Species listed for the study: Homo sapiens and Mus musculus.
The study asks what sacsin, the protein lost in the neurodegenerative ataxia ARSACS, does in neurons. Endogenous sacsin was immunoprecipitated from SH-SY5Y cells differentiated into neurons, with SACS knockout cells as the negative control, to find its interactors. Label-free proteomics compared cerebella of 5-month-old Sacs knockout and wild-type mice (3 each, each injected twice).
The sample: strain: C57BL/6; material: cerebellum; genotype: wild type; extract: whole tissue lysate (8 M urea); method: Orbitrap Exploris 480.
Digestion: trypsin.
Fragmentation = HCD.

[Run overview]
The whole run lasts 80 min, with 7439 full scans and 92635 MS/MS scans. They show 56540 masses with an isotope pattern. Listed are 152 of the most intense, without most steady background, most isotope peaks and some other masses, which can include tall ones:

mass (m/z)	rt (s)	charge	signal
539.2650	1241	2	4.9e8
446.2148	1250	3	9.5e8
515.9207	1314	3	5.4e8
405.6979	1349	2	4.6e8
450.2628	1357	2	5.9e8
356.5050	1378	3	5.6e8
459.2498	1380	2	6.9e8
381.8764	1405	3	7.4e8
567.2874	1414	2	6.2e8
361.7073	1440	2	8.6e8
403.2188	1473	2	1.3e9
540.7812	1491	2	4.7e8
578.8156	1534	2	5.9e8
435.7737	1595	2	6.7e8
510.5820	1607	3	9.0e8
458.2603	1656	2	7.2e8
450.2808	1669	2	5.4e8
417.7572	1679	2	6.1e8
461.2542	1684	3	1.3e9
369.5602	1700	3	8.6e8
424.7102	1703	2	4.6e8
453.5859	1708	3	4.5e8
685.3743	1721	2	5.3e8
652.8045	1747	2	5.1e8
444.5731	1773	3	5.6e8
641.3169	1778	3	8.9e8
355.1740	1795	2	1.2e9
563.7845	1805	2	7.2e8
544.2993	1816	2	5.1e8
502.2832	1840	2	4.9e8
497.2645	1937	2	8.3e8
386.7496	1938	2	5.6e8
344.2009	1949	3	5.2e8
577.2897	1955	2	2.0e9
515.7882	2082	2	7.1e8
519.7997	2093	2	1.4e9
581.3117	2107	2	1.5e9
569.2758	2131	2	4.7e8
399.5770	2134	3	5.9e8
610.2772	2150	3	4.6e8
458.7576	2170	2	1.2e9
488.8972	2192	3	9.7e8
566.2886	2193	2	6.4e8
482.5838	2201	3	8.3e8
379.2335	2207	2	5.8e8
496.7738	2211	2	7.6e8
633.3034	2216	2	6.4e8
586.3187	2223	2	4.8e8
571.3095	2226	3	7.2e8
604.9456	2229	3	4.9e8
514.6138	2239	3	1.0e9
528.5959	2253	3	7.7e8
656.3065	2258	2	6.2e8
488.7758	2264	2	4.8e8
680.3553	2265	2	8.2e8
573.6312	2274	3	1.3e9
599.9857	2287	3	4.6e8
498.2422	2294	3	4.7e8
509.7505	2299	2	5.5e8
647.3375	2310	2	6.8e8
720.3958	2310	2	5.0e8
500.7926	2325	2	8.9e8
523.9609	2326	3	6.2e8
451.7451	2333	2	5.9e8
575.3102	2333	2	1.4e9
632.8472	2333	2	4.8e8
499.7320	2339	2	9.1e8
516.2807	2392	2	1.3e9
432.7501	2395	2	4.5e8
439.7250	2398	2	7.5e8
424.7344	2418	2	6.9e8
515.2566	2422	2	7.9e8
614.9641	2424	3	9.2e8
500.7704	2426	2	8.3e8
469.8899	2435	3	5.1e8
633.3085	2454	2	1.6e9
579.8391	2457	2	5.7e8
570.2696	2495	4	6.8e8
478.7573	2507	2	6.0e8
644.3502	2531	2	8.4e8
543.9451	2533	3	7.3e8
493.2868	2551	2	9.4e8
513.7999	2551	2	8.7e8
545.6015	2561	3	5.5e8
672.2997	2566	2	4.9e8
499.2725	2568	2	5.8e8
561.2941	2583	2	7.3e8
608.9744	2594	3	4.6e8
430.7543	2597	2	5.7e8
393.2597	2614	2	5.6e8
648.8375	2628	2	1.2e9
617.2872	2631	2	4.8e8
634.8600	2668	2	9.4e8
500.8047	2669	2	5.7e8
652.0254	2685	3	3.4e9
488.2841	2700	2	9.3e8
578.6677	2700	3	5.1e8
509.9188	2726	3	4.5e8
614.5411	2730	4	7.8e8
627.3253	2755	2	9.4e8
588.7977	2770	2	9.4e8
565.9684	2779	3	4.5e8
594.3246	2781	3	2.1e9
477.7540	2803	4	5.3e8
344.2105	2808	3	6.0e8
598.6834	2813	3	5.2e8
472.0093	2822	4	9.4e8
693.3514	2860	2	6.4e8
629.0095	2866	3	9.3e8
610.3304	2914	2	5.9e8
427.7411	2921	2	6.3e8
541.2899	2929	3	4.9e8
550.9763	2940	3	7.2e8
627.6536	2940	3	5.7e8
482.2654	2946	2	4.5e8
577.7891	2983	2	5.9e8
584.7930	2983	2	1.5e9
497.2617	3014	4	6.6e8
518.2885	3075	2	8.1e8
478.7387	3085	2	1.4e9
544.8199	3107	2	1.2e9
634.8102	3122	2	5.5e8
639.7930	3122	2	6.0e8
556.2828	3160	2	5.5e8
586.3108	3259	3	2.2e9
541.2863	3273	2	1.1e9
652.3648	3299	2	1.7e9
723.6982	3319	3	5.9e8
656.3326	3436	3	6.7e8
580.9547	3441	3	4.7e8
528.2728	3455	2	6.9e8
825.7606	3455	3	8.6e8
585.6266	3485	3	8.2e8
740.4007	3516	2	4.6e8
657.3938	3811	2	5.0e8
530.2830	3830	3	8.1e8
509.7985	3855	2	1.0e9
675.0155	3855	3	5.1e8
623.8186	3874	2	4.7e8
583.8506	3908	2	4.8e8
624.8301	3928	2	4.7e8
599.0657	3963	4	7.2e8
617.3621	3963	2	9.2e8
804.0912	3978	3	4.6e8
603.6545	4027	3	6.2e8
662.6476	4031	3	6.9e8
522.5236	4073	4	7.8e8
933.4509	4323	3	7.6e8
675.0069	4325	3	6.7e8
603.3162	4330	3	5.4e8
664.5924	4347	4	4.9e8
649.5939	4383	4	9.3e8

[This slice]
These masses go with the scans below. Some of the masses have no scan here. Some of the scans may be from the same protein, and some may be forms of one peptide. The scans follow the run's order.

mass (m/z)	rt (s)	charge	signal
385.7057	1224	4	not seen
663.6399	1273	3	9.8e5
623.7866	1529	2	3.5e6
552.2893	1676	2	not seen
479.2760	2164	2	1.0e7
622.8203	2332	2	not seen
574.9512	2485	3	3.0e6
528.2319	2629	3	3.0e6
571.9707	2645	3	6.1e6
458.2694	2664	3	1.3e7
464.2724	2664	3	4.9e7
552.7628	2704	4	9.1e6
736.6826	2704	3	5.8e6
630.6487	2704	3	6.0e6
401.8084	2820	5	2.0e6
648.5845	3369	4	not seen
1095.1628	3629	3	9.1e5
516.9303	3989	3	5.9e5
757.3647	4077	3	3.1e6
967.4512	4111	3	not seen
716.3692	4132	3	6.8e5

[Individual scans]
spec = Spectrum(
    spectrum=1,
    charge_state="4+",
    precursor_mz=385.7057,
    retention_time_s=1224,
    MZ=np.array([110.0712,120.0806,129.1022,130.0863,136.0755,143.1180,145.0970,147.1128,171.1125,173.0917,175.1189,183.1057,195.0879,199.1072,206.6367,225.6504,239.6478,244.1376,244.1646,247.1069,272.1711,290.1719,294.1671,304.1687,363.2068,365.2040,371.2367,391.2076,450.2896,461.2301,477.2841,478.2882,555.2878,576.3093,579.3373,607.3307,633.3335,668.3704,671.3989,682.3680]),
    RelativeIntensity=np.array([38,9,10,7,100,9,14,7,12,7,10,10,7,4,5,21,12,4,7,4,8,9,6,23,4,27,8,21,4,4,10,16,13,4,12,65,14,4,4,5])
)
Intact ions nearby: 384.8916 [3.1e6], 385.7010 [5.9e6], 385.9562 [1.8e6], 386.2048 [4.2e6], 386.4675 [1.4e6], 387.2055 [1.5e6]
Ions assigned: 175.1189: y1, 371.2367: y3, 682.3680: y6, 244.1376: b2, 391.2076: b3, 461.2301: y8-H2O++, 363.2068: a3, 110.0712: imm. H, 120.0806: imm. F
Assignment: RSFPIEQSSHPVR [90%]
Source protein: WD repeat-containing protein 13 (Wdr13, Q91V09)

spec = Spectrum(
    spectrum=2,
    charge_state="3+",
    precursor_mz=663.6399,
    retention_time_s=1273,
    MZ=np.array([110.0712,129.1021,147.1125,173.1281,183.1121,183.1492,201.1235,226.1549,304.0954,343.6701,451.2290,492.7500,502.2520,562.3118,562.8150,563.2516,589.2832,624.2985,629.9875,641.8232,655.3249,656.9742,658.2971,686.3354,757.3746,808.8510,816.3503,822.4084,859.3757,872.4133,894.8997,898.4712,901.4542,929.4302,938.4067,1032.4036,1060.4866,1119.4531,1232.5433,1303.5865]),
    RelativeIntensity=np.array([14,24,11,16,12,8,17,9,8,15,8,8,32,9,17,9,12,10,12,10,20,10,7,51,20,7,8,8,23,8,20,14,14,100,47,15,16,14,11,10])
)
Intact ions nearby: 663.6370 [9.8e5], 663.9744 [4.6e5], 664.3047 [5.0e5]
Ions assigned: 147.1125: y1, 502.2520: y4, 589.2832: y5, 686.3354: y6, 343.6701: y6++, 757.3746: y7, 872.4133: y8, 859.3757: y17++, 894.8997: y18++, 938.4067: y19++, 201.1235: b2, 929.4302: b10, 1060.4866: b11, 1232.5433: b13, 1303.5865: b14, 129.1021: y1-H2O, 183.1121: b2-H2O, 173.1281: a2, 901.4542: a10, 304.0954: internal MGD
Assignment: LSAGNRDSGAMGDAPSPEEK [99%]
Source protein: Tyrosine--tRNA ligase (Yars1, A2A7S7)

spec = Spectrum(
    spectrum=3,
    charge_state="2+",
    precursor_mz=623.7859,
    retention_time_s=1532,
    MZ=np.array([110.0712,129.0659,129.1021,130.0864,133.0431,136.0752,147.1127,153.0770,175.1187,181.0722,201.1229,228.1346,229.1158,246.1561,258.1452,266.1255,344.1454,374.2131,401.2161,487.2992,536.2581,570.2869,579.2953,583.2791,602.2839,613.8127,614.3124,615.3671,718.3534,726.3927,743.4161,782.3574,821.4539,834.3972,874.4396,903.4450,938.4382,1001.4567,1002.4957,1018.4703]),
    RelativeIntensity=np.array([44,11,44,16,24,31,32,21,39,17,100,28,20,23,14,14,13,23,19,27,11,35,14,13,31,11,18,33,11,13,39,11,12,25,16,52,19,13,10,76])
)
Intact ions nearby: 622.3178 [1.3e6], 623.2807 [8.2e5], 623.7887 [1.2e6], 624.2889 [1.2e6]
Ions assigned: no ion series assigned
Assignment: none found
Seems to contain ions of: DLDC(cam)QQLQAR/2 at m/z 623.80, with 175.1187: y1, 246.1561: y2, 344.1454: b3, 374.2131: y3, 487.2992: y4, 743.4161: y6, 903.4450: y7, 1018.4703: y8

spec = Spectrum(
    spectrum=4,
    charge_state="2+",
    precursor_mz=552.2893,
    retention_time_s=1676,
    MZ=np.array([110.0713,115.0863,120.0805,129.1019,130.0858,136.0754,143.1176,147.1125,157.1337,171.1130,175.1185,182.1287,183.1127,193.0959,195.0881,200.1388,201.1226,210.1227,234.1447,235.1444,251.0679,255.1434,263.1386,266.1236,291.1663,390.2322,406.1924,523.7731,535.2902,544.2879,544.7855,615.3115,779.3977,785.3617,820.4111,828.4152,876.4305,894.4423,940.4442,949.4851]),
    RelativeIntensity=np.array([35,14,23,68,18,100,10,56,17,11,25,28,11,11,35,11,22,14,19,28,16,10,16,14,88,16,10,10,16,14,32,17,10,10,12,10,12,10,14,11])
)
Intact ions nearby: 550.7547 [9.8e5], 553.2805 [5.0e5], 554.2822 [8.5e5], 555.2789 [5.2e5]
Ions assigned: 147.1125: y1, 876.4305: y7, 129.1019: y1-H2O, 130.0858: y1-NH3, 210.1227: b2-H2O, 615.3115: b5-H2O, 828.4152: b7-H2O, 940.4442: b8-NH3, 200.1388: a2, 136.0754: imm. Y
Assignment: QVEYLVNE(-h2o)K [40%]; or QVE(-h2o)YLVNEK [15%]; or anything else [45%]
The site of the modification is ambiguous.
Source protein: Aspartate aminotransferase, cytoplasmic (Got1, P05201), if the peptide is right

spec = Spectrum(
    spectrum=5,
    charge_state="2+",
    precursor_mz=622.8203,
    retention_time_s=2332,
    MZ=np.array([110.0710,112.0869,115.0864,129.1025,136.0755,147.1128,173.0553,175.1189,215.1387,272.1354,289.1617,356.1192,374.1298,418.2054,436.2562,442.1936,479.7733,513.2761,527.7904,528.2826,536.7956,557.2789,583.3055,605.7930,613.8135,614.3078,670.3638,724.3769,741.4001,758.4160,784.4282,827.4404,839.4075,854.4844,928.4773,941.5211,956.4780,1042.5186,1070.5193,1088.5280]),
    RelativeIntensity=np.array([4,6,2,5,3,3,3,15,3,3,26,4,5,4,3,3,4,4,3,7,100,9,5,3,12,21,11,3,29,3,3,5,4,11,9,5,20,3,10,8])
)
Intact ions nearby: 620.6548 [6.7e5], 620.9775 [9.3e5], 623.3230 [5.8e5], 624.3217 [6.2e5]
Ions assigned: 175.1189: y1, 289.1617: y2, 418.2054: y3, 436.2562: y7++, 479.7733: y8++, 536.7956: y9++, 173.0553: b2, 374.1298: b4, 827.4404: b8, 956.4780: b9, 1070.5193: b10, 272.1354: y2-NH3, 557.2789: y4-NH3, 670.3638: y5-NH3, 741.4001: y6-NH3, 854.4844: y7-NH3, 941.5211: y8-NH3, 527.7904: y9-H2O++, 528.2826: y9-NH3++, 356.1192: b4-H2O, 928.4773: a9, 1042.5186: a10, 613.8135: precursor-H2O++, 614.3078: precursor-NH3++, 513.2761: internal IREN, 112.0869: imm. R-NH3
Assignment: GDNSLAIRENR [99%]
Source protein: Aspartate aminotransferase, cytoplasmic (Got1, P05201)

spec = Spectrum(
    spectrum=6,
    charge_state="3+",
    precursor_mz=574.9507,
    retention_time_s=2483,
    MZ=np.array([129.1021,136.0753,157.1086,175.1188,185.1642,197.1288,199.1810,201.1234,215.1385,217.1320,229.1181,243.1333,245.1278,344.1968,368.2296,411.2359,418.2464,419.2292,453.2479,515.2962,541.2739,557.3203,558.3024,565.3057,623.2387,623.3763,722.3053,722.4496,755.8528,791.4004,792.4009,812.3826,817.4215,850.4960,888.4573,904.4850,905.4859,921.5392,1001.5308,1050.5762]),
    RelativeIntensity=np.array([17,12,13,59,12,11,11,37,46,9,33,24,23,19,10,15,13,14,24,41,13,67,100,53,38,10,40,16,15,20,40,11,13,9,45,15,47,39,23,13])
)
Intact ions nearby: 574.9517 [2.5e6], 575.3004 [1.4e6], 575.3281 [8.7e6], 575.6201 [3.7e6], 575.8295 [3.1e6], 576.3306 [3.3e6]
Ions assigned: 175.1188: y1, 623.2387: y4, 722.3053: y5, 755.8528: y12++, 812.3826: y13++, 817.4215: b7, 888.4573: b8, 1001.5308: b9, 157.1086: y1-H2O, 185.1642: a2
Assignment: VLGRFDEAIVC(cam)C(cam)QR [99%]
Source protein: G-protein-signaling modulator 1 (Gpsm1, Q6IR34)
Probably mixed in: VEAQVYILSK/2 at m/z 575.33, with 229.1181: b2, 623.3763: y5, 722.4496: y6, 921.5392: y8, 1050.5762: y9

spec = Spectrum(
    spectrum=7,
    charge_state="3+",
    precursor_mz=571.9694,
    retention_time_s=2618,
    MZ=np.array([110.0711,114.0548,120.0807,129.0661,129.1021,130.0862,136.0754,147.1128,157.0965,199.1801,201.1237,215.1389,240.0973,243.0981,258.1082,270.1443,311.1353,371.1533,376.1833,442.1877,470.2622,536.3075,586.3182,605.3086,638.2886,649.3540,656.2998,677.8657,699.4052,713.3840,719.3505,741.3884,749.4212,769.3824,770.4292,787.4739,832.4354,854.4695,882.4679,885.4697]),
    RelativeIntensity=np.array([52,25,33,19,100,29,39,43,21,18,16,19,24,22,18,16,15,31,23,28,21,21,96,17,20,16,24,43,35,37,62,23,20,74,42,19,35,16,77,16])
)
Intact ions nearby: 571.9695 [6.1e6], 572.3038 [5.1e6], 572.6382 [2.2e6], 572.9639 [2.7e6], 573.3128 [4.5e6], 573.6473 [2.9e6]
Ions assigned: 147.1128: y1, 605.3086: y5, 719.3505: y6, 832.4354: y7, 656.2998: b6, 769.3824: b7, 882.4679: b8, 129.1021: y1-H2O, 130.0862: y1-NH3, 638.2886: b6-H2O, 741.3884: a7, 854.4695: a8
Assignment: EARDPSLLINAC(cam)LNK [90%]
Source protein: WD repeat-containing protein 13 (Wdr13, Q91V09)

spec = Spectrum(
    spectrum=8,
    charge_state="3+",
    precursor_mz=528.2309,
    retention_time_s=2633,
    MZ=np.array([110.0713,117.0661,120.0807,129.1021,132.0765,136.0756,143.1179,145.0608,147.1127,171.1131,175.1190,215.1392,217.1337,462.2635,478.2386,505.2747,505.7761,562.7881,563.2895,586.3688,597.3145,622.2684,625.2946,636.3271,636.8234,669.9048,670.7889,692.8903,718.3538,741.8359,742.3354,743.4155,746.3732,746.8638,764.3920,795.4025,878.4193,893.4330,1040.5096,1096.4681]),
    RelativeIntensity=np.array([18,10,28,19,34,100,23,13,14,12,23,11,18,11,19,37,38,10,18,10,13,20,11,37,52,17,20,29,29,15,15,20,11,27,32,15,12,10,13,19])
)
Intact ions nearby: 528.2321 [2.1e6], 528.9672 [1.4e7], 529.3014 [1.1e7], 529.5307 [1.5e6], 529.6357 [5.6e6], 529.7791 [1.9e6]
Ions assigned: 175.1190: y1, 597.3145: y4, 878.4193: y7, 1096.4681: y9, 622.2684: y10++, 670.7889: y11++, 110.0713: imm. H, 120.0807: imm. F
Assignment: NQPFCDGSHFFQR [99%]
Source protein: CDGSH iron-sulfur domain-containing protein 3, mitochondrial (Cisd3, B1AR13)

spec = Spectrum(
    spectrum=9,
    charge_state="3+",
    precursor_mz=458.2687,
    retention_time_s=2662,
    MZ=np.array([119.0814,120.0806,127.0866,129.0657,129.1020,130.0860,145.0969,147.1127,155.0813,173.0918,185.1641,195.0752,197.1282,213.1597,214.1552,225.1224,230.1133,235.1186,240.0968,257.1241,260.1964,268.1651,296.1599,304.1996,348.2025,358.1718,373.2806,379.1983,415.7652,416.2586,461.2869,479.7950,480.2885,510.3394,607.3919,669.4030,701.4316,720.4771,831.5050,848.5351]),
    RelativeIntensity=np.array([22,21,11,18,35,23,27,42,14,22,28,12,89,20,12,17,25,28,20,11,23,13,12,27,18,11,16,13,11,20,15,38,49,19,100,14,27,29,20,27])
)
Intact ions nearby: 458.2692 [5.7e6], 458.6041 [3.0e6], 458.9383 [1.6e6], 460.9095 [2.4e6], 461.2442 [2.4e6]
Ions assigned: 147.1127: y1, 260.1964: y2, 373.2806: y3, 510.3394: y4, 607.3919: y5, 304.1996: y5++, 720.4771: y6, 848.5351: y7, 129.1020: y1-H2O, 130.0860: y1-NH3, 831.5050: y7-NH3, 416.2586: y7-NH3++, 480.2885: y8-NH3++, 225.1224: b2-H2O, 296.1599: b3-H2O, 379.1983: b4-H2O, 127.0866: internal AT(-h2o)-CO, 155.0813: internal AT(-h2o), 235.1186: internal PH, 257.1241: internal QQ, 268.1651: internal LAT(-h2o), 348.2025: internal LPH, 461.2869: internal LPHL
Assignment: ELAT(-h2o)QQLPHLLK [65%]; or E(-h2o)LATQQLPHLLK [20%]; or anything else [15%]
The site of the modification is ambiguous.
Source protein: Protein S100-A13 (S100a13, P97352)

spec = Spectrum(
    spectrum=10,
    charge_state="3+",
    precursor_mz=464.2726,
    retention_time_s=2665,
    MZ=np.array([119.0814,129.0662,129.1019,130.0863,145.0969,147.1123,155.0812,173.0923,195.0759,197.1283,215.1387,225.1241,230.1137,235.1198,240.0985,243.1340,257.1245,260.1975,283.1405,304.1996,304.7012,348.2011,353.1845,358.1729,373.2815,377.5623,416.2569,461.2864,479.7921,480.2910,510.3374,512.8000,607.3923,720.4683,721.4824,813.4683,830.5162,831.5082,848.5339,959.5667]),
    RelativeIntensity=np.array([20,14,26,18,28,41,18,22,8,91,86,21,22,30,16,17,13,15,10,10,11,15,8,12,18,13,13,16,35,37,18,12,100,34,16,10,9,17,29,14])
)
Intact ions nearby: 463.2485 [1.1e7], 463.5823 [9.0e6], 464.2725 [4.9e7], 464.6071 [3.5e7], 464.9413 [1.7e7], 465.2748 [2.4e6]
Ions assigned: 147.1123: y1, 260.1975: y2, 373.2815: y3, 510.3374: y4, 607.3923: y5, 304.1996: y5++, 720.4683: y6, 848.5339: y7, 243.1340: b2, 129.1019: y1-H2O, 130.0863: y1-NH3, 831.5082: y7-NH3, 416.2569: y7-NH3++, 959.5667: y8-NH3, 480.2910: y8-NH3++, 225.1241: b2-H2O, 215.1387: a2, 145.0969: internal AT-CO, 155.0812: internal AT-H2O, 173.0923: internal AT, 230.1137: internal TQ, 235.1198: internal PH, 257.1245: internal QQ, 348.2011: internal LPH, 358.1729: internal TQQ, 461.2864: internal LPHL
Assignment: ELATQQLPHLLK [99%]
Source protein: Protein S100-A13 (S100a13, P97352)

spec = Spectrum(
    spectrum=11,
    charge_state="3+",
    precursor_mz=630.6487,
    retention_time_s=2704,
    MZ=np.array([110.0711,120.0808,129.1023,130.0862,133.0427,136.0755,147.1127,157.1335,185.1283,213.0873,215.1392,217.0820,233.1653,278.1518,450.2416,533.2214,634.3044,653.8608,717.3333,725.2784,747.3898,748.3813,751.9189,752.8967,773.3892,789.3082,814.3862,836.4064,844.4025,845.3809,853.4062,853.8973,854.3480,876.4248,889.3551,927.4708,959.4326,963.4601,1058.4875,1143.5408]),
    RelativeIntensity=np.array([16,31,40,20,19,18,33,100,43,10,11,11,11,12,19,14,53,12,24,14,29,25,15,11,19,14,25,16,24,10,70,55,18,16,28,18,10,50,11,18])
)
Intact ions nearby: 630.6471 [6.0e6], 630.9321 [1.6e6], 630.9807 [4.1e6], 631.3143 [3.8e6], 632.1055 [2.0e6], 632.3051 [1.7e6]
Ions assigned: 147.1127: y1, 634.3044: y5, 747.3898: y6, 876.4248: y7, 963.4601: y8, 773.3892: y13++, 853.4062: y14++, 185.1283: b2, 717.3333: b6, 814.3862: b7, 927.4708: b8, 1143.5408: b10, 129.1023: y1-H2O, 130.0862: y1-NH3, 844.4025: y14-H2O++, 157.1335: a2, 213.0873: internal DP, 215.1392: internal IT, 217.0820: internal SE, 133.0427: imm. C(cam)
Assignment: ALC(cam)TRDPLSEITEQEK [99%]
Source protein: Phosphatidylinositol 4,5-bisphosphate 3-kinase catalytic subunit alpha isoform (Pik3ca, P42337)

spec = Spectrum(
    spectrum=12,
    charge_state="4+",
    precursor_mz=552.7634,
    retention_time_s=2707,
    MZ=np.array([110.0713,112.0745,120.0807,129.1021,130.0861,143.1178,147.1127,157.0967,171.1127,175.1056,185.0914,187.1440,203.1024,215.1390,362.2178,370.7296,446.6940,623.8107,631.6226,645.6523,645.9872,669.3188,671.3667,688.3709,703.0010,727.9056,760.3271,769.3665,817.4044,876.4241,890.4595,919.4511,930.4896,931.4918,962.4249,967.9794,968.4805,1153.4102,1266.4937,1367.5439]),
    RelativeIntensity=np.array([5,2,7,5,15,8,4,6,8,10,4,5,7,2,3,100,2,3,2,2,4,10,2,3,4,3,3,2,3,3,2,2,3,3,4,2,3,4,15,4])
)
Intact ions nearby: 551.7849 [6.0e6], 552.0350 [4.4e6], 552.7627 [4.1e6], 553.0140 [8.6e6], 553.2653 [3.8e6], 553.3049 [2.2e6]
Ions assigned: 215.1390: y6+++, 370.7296: y7++, 623.8107: y11++, 631.6226: y16+++, 669.3188: y17+++, 703.0010: y18+++, 203.1024: b2, 962.4249: b8, 362.2178: y7-NH3++, 185.0914: b2-H2O, 175.1056: a2, 143.1178: internal LG-CO, 171.1127: internal LG, 120.0807: imm. F
Assignment: TTLDRMEDFEDDPRALGAR [90%]
Source protein: WD repeat-containing protein 13 (Wdr13, Q91V09)

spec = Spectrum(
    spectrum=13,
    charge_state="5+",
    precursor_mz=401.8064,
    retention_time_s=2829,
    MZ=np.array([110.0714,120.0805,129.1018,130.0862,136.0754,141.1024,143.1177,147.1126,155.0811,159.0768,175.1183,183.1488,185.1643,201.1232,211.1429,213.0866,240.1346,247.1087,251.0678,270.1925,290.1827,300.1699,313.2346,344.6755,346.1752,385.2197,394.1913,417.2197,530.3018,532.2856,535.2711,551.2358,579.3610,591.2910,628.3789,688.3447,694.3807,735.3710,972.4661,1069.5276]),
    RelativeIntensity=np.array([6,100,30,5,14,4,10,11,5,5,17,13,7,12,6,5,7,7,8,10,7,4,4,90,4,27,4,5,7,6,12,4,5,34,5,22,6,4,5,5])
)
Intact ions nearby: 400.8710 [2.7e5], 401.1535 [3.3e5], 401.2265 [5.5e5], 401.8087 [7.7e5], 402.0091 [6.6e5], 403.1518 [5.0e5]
Ions assigned: 147.1126: y1, 579.3610: y4, 290.1827: y4++, 694.3807: y5, 972.4661: y7, 1069.5276: y8, 535.2711: y8++, 270.1925: b2, 385.2197: b3, 532.2856: b4, 129.1018: y1-H2O, 130.0862: y1-NH3, 120.0805: imm. F, 136.0754: imm. Y
Assignment: RLDFFEKPDYDYLRK [90%]
Source protein: Casein kinase I isoform gamma-3 (Csnk1g3, Q8C4X2) (or a close relative)

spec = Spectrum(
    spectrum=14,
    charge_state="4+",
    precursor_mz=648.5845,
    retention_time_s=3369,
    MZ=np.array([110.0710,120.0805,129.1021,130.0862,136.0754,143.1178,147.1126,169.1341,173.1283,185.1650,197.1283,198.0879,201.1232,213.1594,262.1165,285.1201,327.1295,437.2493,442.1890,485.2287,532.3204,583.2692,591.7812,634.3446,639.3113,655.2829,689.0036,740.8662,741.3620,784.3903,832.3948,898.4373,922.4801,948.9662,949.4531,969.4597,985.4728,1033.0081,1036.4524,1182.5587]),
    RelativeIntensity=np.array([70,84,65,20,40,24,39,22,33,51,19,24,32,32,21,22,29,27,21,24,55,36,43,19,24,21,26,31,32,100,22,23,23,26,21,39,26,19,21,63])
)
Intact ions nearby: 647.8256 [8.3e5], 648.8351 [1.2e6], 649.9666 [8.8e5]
Ions assigned: 532.3204: y4, 740.8662: y13++, 784.3903: y14++, 948.9662: y17++, 1033.0081: y19++, 689.0036: y19+++, 213.1594: b2, 185.1650: a2, 110.0710: imm. H, 120.0805: imm. F, 741.3620: y13++ isotope
Assignment: VLGIGSPASELSSSSINAHHDPFLR [90%]
Source protein: DmX-like protein 1 (Dmxl1, Q6PNC0)

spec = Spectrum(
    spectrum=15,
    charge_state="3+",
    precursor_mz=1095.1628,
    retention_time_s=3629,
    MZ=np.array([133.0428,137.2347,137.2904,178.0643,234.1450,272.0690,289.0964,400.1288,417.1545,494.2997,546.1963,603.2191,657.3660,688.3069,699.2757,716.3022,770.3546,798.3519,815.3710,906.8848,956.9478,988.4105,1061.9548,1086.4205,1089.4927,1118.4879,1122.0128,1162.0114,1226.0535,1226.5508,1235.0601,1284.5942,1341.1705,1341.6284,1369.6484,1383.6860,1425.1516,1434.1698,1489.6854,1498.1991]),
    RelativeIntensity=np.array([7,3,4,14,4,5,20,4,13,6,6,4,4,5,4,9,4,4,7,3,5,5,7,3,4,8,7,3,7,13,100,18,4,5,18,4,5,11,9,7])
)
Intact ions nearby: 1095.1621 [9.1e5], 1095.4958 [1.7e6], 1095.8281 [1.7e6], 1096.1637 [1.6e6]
Ions assigned: 234.1450: y2, 494.2997: y4, 657.3660: y5, 1383.6860: y10, 956.9478: y14++, 1122.0128: y18++, 1235.0601: y20++, 1284.5942: y21++, 1369.6484: y23++, 1434.1698: y24++, 1498.1991: y25++, 289.0964: b2, 417.1545: b3, 546.1963: b4, 603.2191: b5, 716.3022: b6, 815.3710: b7, 1226.0535: y20-H2O++, 1226.5508: y20-NH3++, 1425.1516: y24-H2O++, 1489.6854: y25-NH3++, 272.0690: b2-NH3, 400.1288: b3-NH3, 699.2757: b6-NH3, 798.3519: b7-NH3, 133.0428: a1, 688.3069: a6, 1089.4927: precursor-NH3+++
Assignment: C(cam)QQEGLVPEGSADEERDHWQQFYFLSK [90%]
Source protein: F-box only protein 2 (Fbxo2, Q80UW2)

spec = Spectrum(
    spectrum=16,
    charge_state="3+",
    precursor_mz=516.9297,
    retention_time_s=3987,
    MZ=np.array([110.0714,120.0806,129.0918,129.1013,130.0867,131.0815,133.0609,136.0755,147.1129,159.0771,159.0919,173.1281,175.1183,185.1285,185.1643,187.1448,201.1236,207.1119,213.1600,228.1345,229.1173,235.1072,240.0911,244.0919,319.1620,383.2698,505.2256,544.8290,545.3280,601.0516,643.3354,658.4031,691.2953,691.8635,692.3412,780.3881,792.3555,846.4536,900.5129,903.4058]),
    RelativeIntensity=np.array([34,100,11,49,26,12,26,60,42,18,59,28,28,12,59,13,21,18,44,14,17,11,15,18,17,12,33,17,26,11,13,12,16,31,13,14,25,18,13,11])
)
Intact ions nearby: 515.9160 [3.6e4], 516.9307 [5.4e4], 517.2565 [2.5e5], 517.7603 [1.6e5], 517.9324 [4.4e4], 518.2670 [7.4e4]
Ions assigned: 147.1129: y1, 319.1620: y3, 505.2256: y5, 792.3555: y7, 213.1600: b2, 129.1013: y1-H2O, 130.0867: y1-NH3, 185.1643: a2, 244.0919: internal ADG, 159.0919: imm. W
Assignment: IVLVAMETWADGDK as its M+1 isotope [90%]
Source protein: Disintegrin and metalloproteinase domain-containing protein 11 (Adam11, Q9R1V4)

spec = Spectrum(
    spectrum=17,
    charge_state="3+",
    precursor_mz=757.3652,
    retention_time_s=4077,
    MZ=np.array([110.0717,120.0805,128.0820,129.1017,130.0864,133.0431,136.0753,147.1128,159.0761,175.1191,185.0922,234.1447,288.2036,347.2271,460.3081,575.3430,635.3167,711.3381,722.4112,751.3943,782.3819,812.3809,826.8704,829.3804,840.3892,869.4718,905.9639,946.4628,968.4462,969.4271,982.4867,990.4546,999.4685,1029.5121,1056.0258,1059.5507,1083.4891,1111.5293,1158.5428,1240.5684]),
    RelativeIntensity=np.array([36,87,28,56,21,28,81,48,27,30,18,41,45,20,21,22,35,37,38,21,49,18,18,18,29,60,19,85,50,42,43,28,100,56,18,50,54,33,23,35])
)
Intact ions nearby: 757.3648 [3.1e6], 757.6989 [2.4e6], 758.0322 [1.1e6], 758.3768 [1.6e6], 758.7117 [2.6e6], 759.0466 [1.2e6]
Ions assigned: 147.1128: y1, 234.1447: y2, 347.2271: y3, 460.3081: y4, 575.3430: y5, 722.4112: y6, 869.4718: y7, 1029.5121: y8, 1158.5428: y9, 999.4685: y17++, 1056.0258: y18++, 159.0761: b2, 982.4867: b10, 1111.5293: b11, 1240.5684: b12, 129.1017: y1-H2O, 130.0864: y1-NH3, 990.4546: y17-H2O++, 185.0922: internal PS, 120.0805: imm. F, 133.0431: imm. C(cam)
Assignment: TGIPRAPSSDEEC(cam)FFDLLSK as its M+1 isotope [99%]
Source protein: G-protein-signaling modulator 1 (Gpsm1, Q6IR34)

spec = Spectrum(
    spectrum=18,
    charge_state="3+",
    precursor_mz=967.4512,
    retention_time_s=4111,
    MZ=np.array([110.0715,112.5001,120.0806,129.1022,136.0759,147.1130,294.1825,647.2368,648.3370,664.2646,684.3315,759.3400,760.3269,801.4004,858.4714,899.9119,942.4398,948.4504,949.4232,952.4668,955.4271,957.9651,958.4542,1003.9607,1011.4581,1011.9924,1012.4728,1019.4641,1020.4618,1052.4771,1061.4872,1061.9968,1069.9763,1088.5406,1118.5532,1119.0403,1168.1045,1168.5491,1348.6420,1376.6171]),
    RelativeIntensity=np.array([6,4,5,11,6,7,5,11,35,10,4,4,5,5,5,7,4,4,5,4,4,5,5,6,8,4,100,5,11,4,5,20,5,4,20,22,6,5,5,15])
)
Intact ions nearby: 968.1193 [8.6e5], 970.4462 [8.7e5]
Ions assigned: no ion series assigned
Assignment: unidentified

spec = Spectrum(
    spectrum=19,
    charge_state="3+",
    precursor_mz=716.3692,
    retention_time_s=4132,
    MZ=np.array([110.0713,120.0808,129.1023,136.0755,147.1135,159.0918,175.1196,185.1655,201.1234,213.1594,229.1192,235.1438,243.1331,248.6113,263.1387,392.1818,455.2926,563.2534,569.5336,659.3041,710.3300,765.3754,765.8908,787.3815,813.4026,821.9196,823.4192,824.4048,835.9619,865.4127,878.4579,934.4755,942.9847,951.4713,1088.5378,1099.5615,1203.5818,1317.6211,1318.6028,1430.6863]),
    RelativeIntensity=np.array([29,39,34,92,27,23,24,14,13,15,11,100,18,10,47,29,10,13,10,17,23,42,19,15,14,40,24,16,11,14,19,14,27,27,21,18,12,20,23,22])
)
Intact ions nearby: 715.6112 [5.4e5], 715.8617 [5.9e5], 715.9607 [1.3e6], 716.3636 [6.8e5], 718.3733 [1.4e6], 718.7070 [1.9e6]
Ions assigned: 175.1196: y1, 563.2534: y4, 710.3300: y5, 823.4192: y6, 951.4713: y7, 1088.5378: y8, 1317.6211: y10, 659.3041: y10++, 1430.6863: y11, 765.3754: y12++, 821.9196: y13++, 878.4579: y14++, 942.9847: y15++, 263.1387: b2, 392.1818: b3, 813.4026: y13-NH3++, 934.4755: y15-NH3++, 235.1438: a2, 185.1655: internal IV-CO, 201.1234: internal VE-CO, 213.1594: internal IV, 229.1192: internal VE, 243.1331: internal EL, 110.0713: imm. H, 120.0808: imm. F, 136.0755: imm. Y
Assignment: YVELIVINDHQLFEQMR [99%]
Source protein: Disintegrin and metalloproteinase domain-containing protein 11 (Adam11, Q9R1V4)

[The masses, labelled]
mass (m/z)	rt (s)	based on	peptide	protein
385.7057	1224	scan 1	RSFPIEQSSHPVR	Wdr13
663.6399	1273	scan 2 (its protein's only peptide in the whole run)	LSAGNRDSGAMGDAPSPEEK	Yars1 (rests on one peptide)
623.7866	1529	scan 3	not assigned	-
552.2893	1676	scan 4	QVEYLVNE(-h2o)K (only a guess)	Got1, if the peptide is right
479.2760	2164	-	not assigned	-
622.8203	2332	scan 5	GDNSLAIRENR	Got1
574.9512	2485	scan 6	VLGRFDEAIVC(cam)C(cam)QR	Gpsm1
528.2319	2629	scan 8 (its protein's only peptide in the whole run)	NQPFCDGSHFFQR	Cisd3 (rests on one peptide)
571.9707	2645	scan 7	EARDPSLLINAC(cam)LNK	Wdr13
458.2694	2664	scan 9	ELAT(-h2o)QQLPHLLK (site uncertain)	S100a13
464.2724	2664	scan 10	ELATQQLPHLLK	S100a13
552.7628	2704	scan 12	TTLDRMEDFEDDPRALGAR	Wdr13
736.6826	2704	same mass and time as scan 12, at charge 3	TTLDRMEDFEDDPRALGAR	Wdr13
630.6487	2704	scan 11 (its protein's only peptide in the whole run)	ALC(cam)TRDPLSEITEQEK	Pik3ca (rests on one peptide)
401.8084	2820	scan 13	RLDFFEKPDYDYLRK	Csnk1g3 (or a close relative)
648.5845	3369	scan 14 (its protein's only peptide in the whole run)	VLGIGSPASELSSSSINAHHDPFLR	Dmxl1 (rests on one peptide)
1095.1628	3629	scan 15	C(cam)QQEGLVPEGSADEERDHWQQFYFLSK	Fbxo2
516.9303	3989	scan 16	IVLVAMETWADGDK as its M+1 isotope	Adam11
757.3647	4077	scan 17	TGIPRAPSSDEEC(cam)FFDLLSK as its M+1 isotope	Gpsm1
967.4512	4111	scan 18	not assigned	-
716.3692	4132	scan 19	YVELIVINDHQLFEQMR	Adam11

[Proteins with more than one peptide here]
- Scans 1, 7 and 12: 3 peptides of WD repeat-containing protein 13 (Wdr13, Q91V09). These scans cover residues 88-106, 366-380 and 397-409 of its 485 residues.
- Scans 6 and 17: 2 peptides of G-protein-signaling modulator 1 (Gpsm1, Q6IR34). These scans cover residues 118-131 and 483-502 of its 673 residues.
- Scans 16 and 19: 2 peptides of Disintegrin and metalloproteinase domain-containing protein 11 (Adam11, Q9R1V4). These scans cover residues 244-260 and 289-302 of its 773 residues.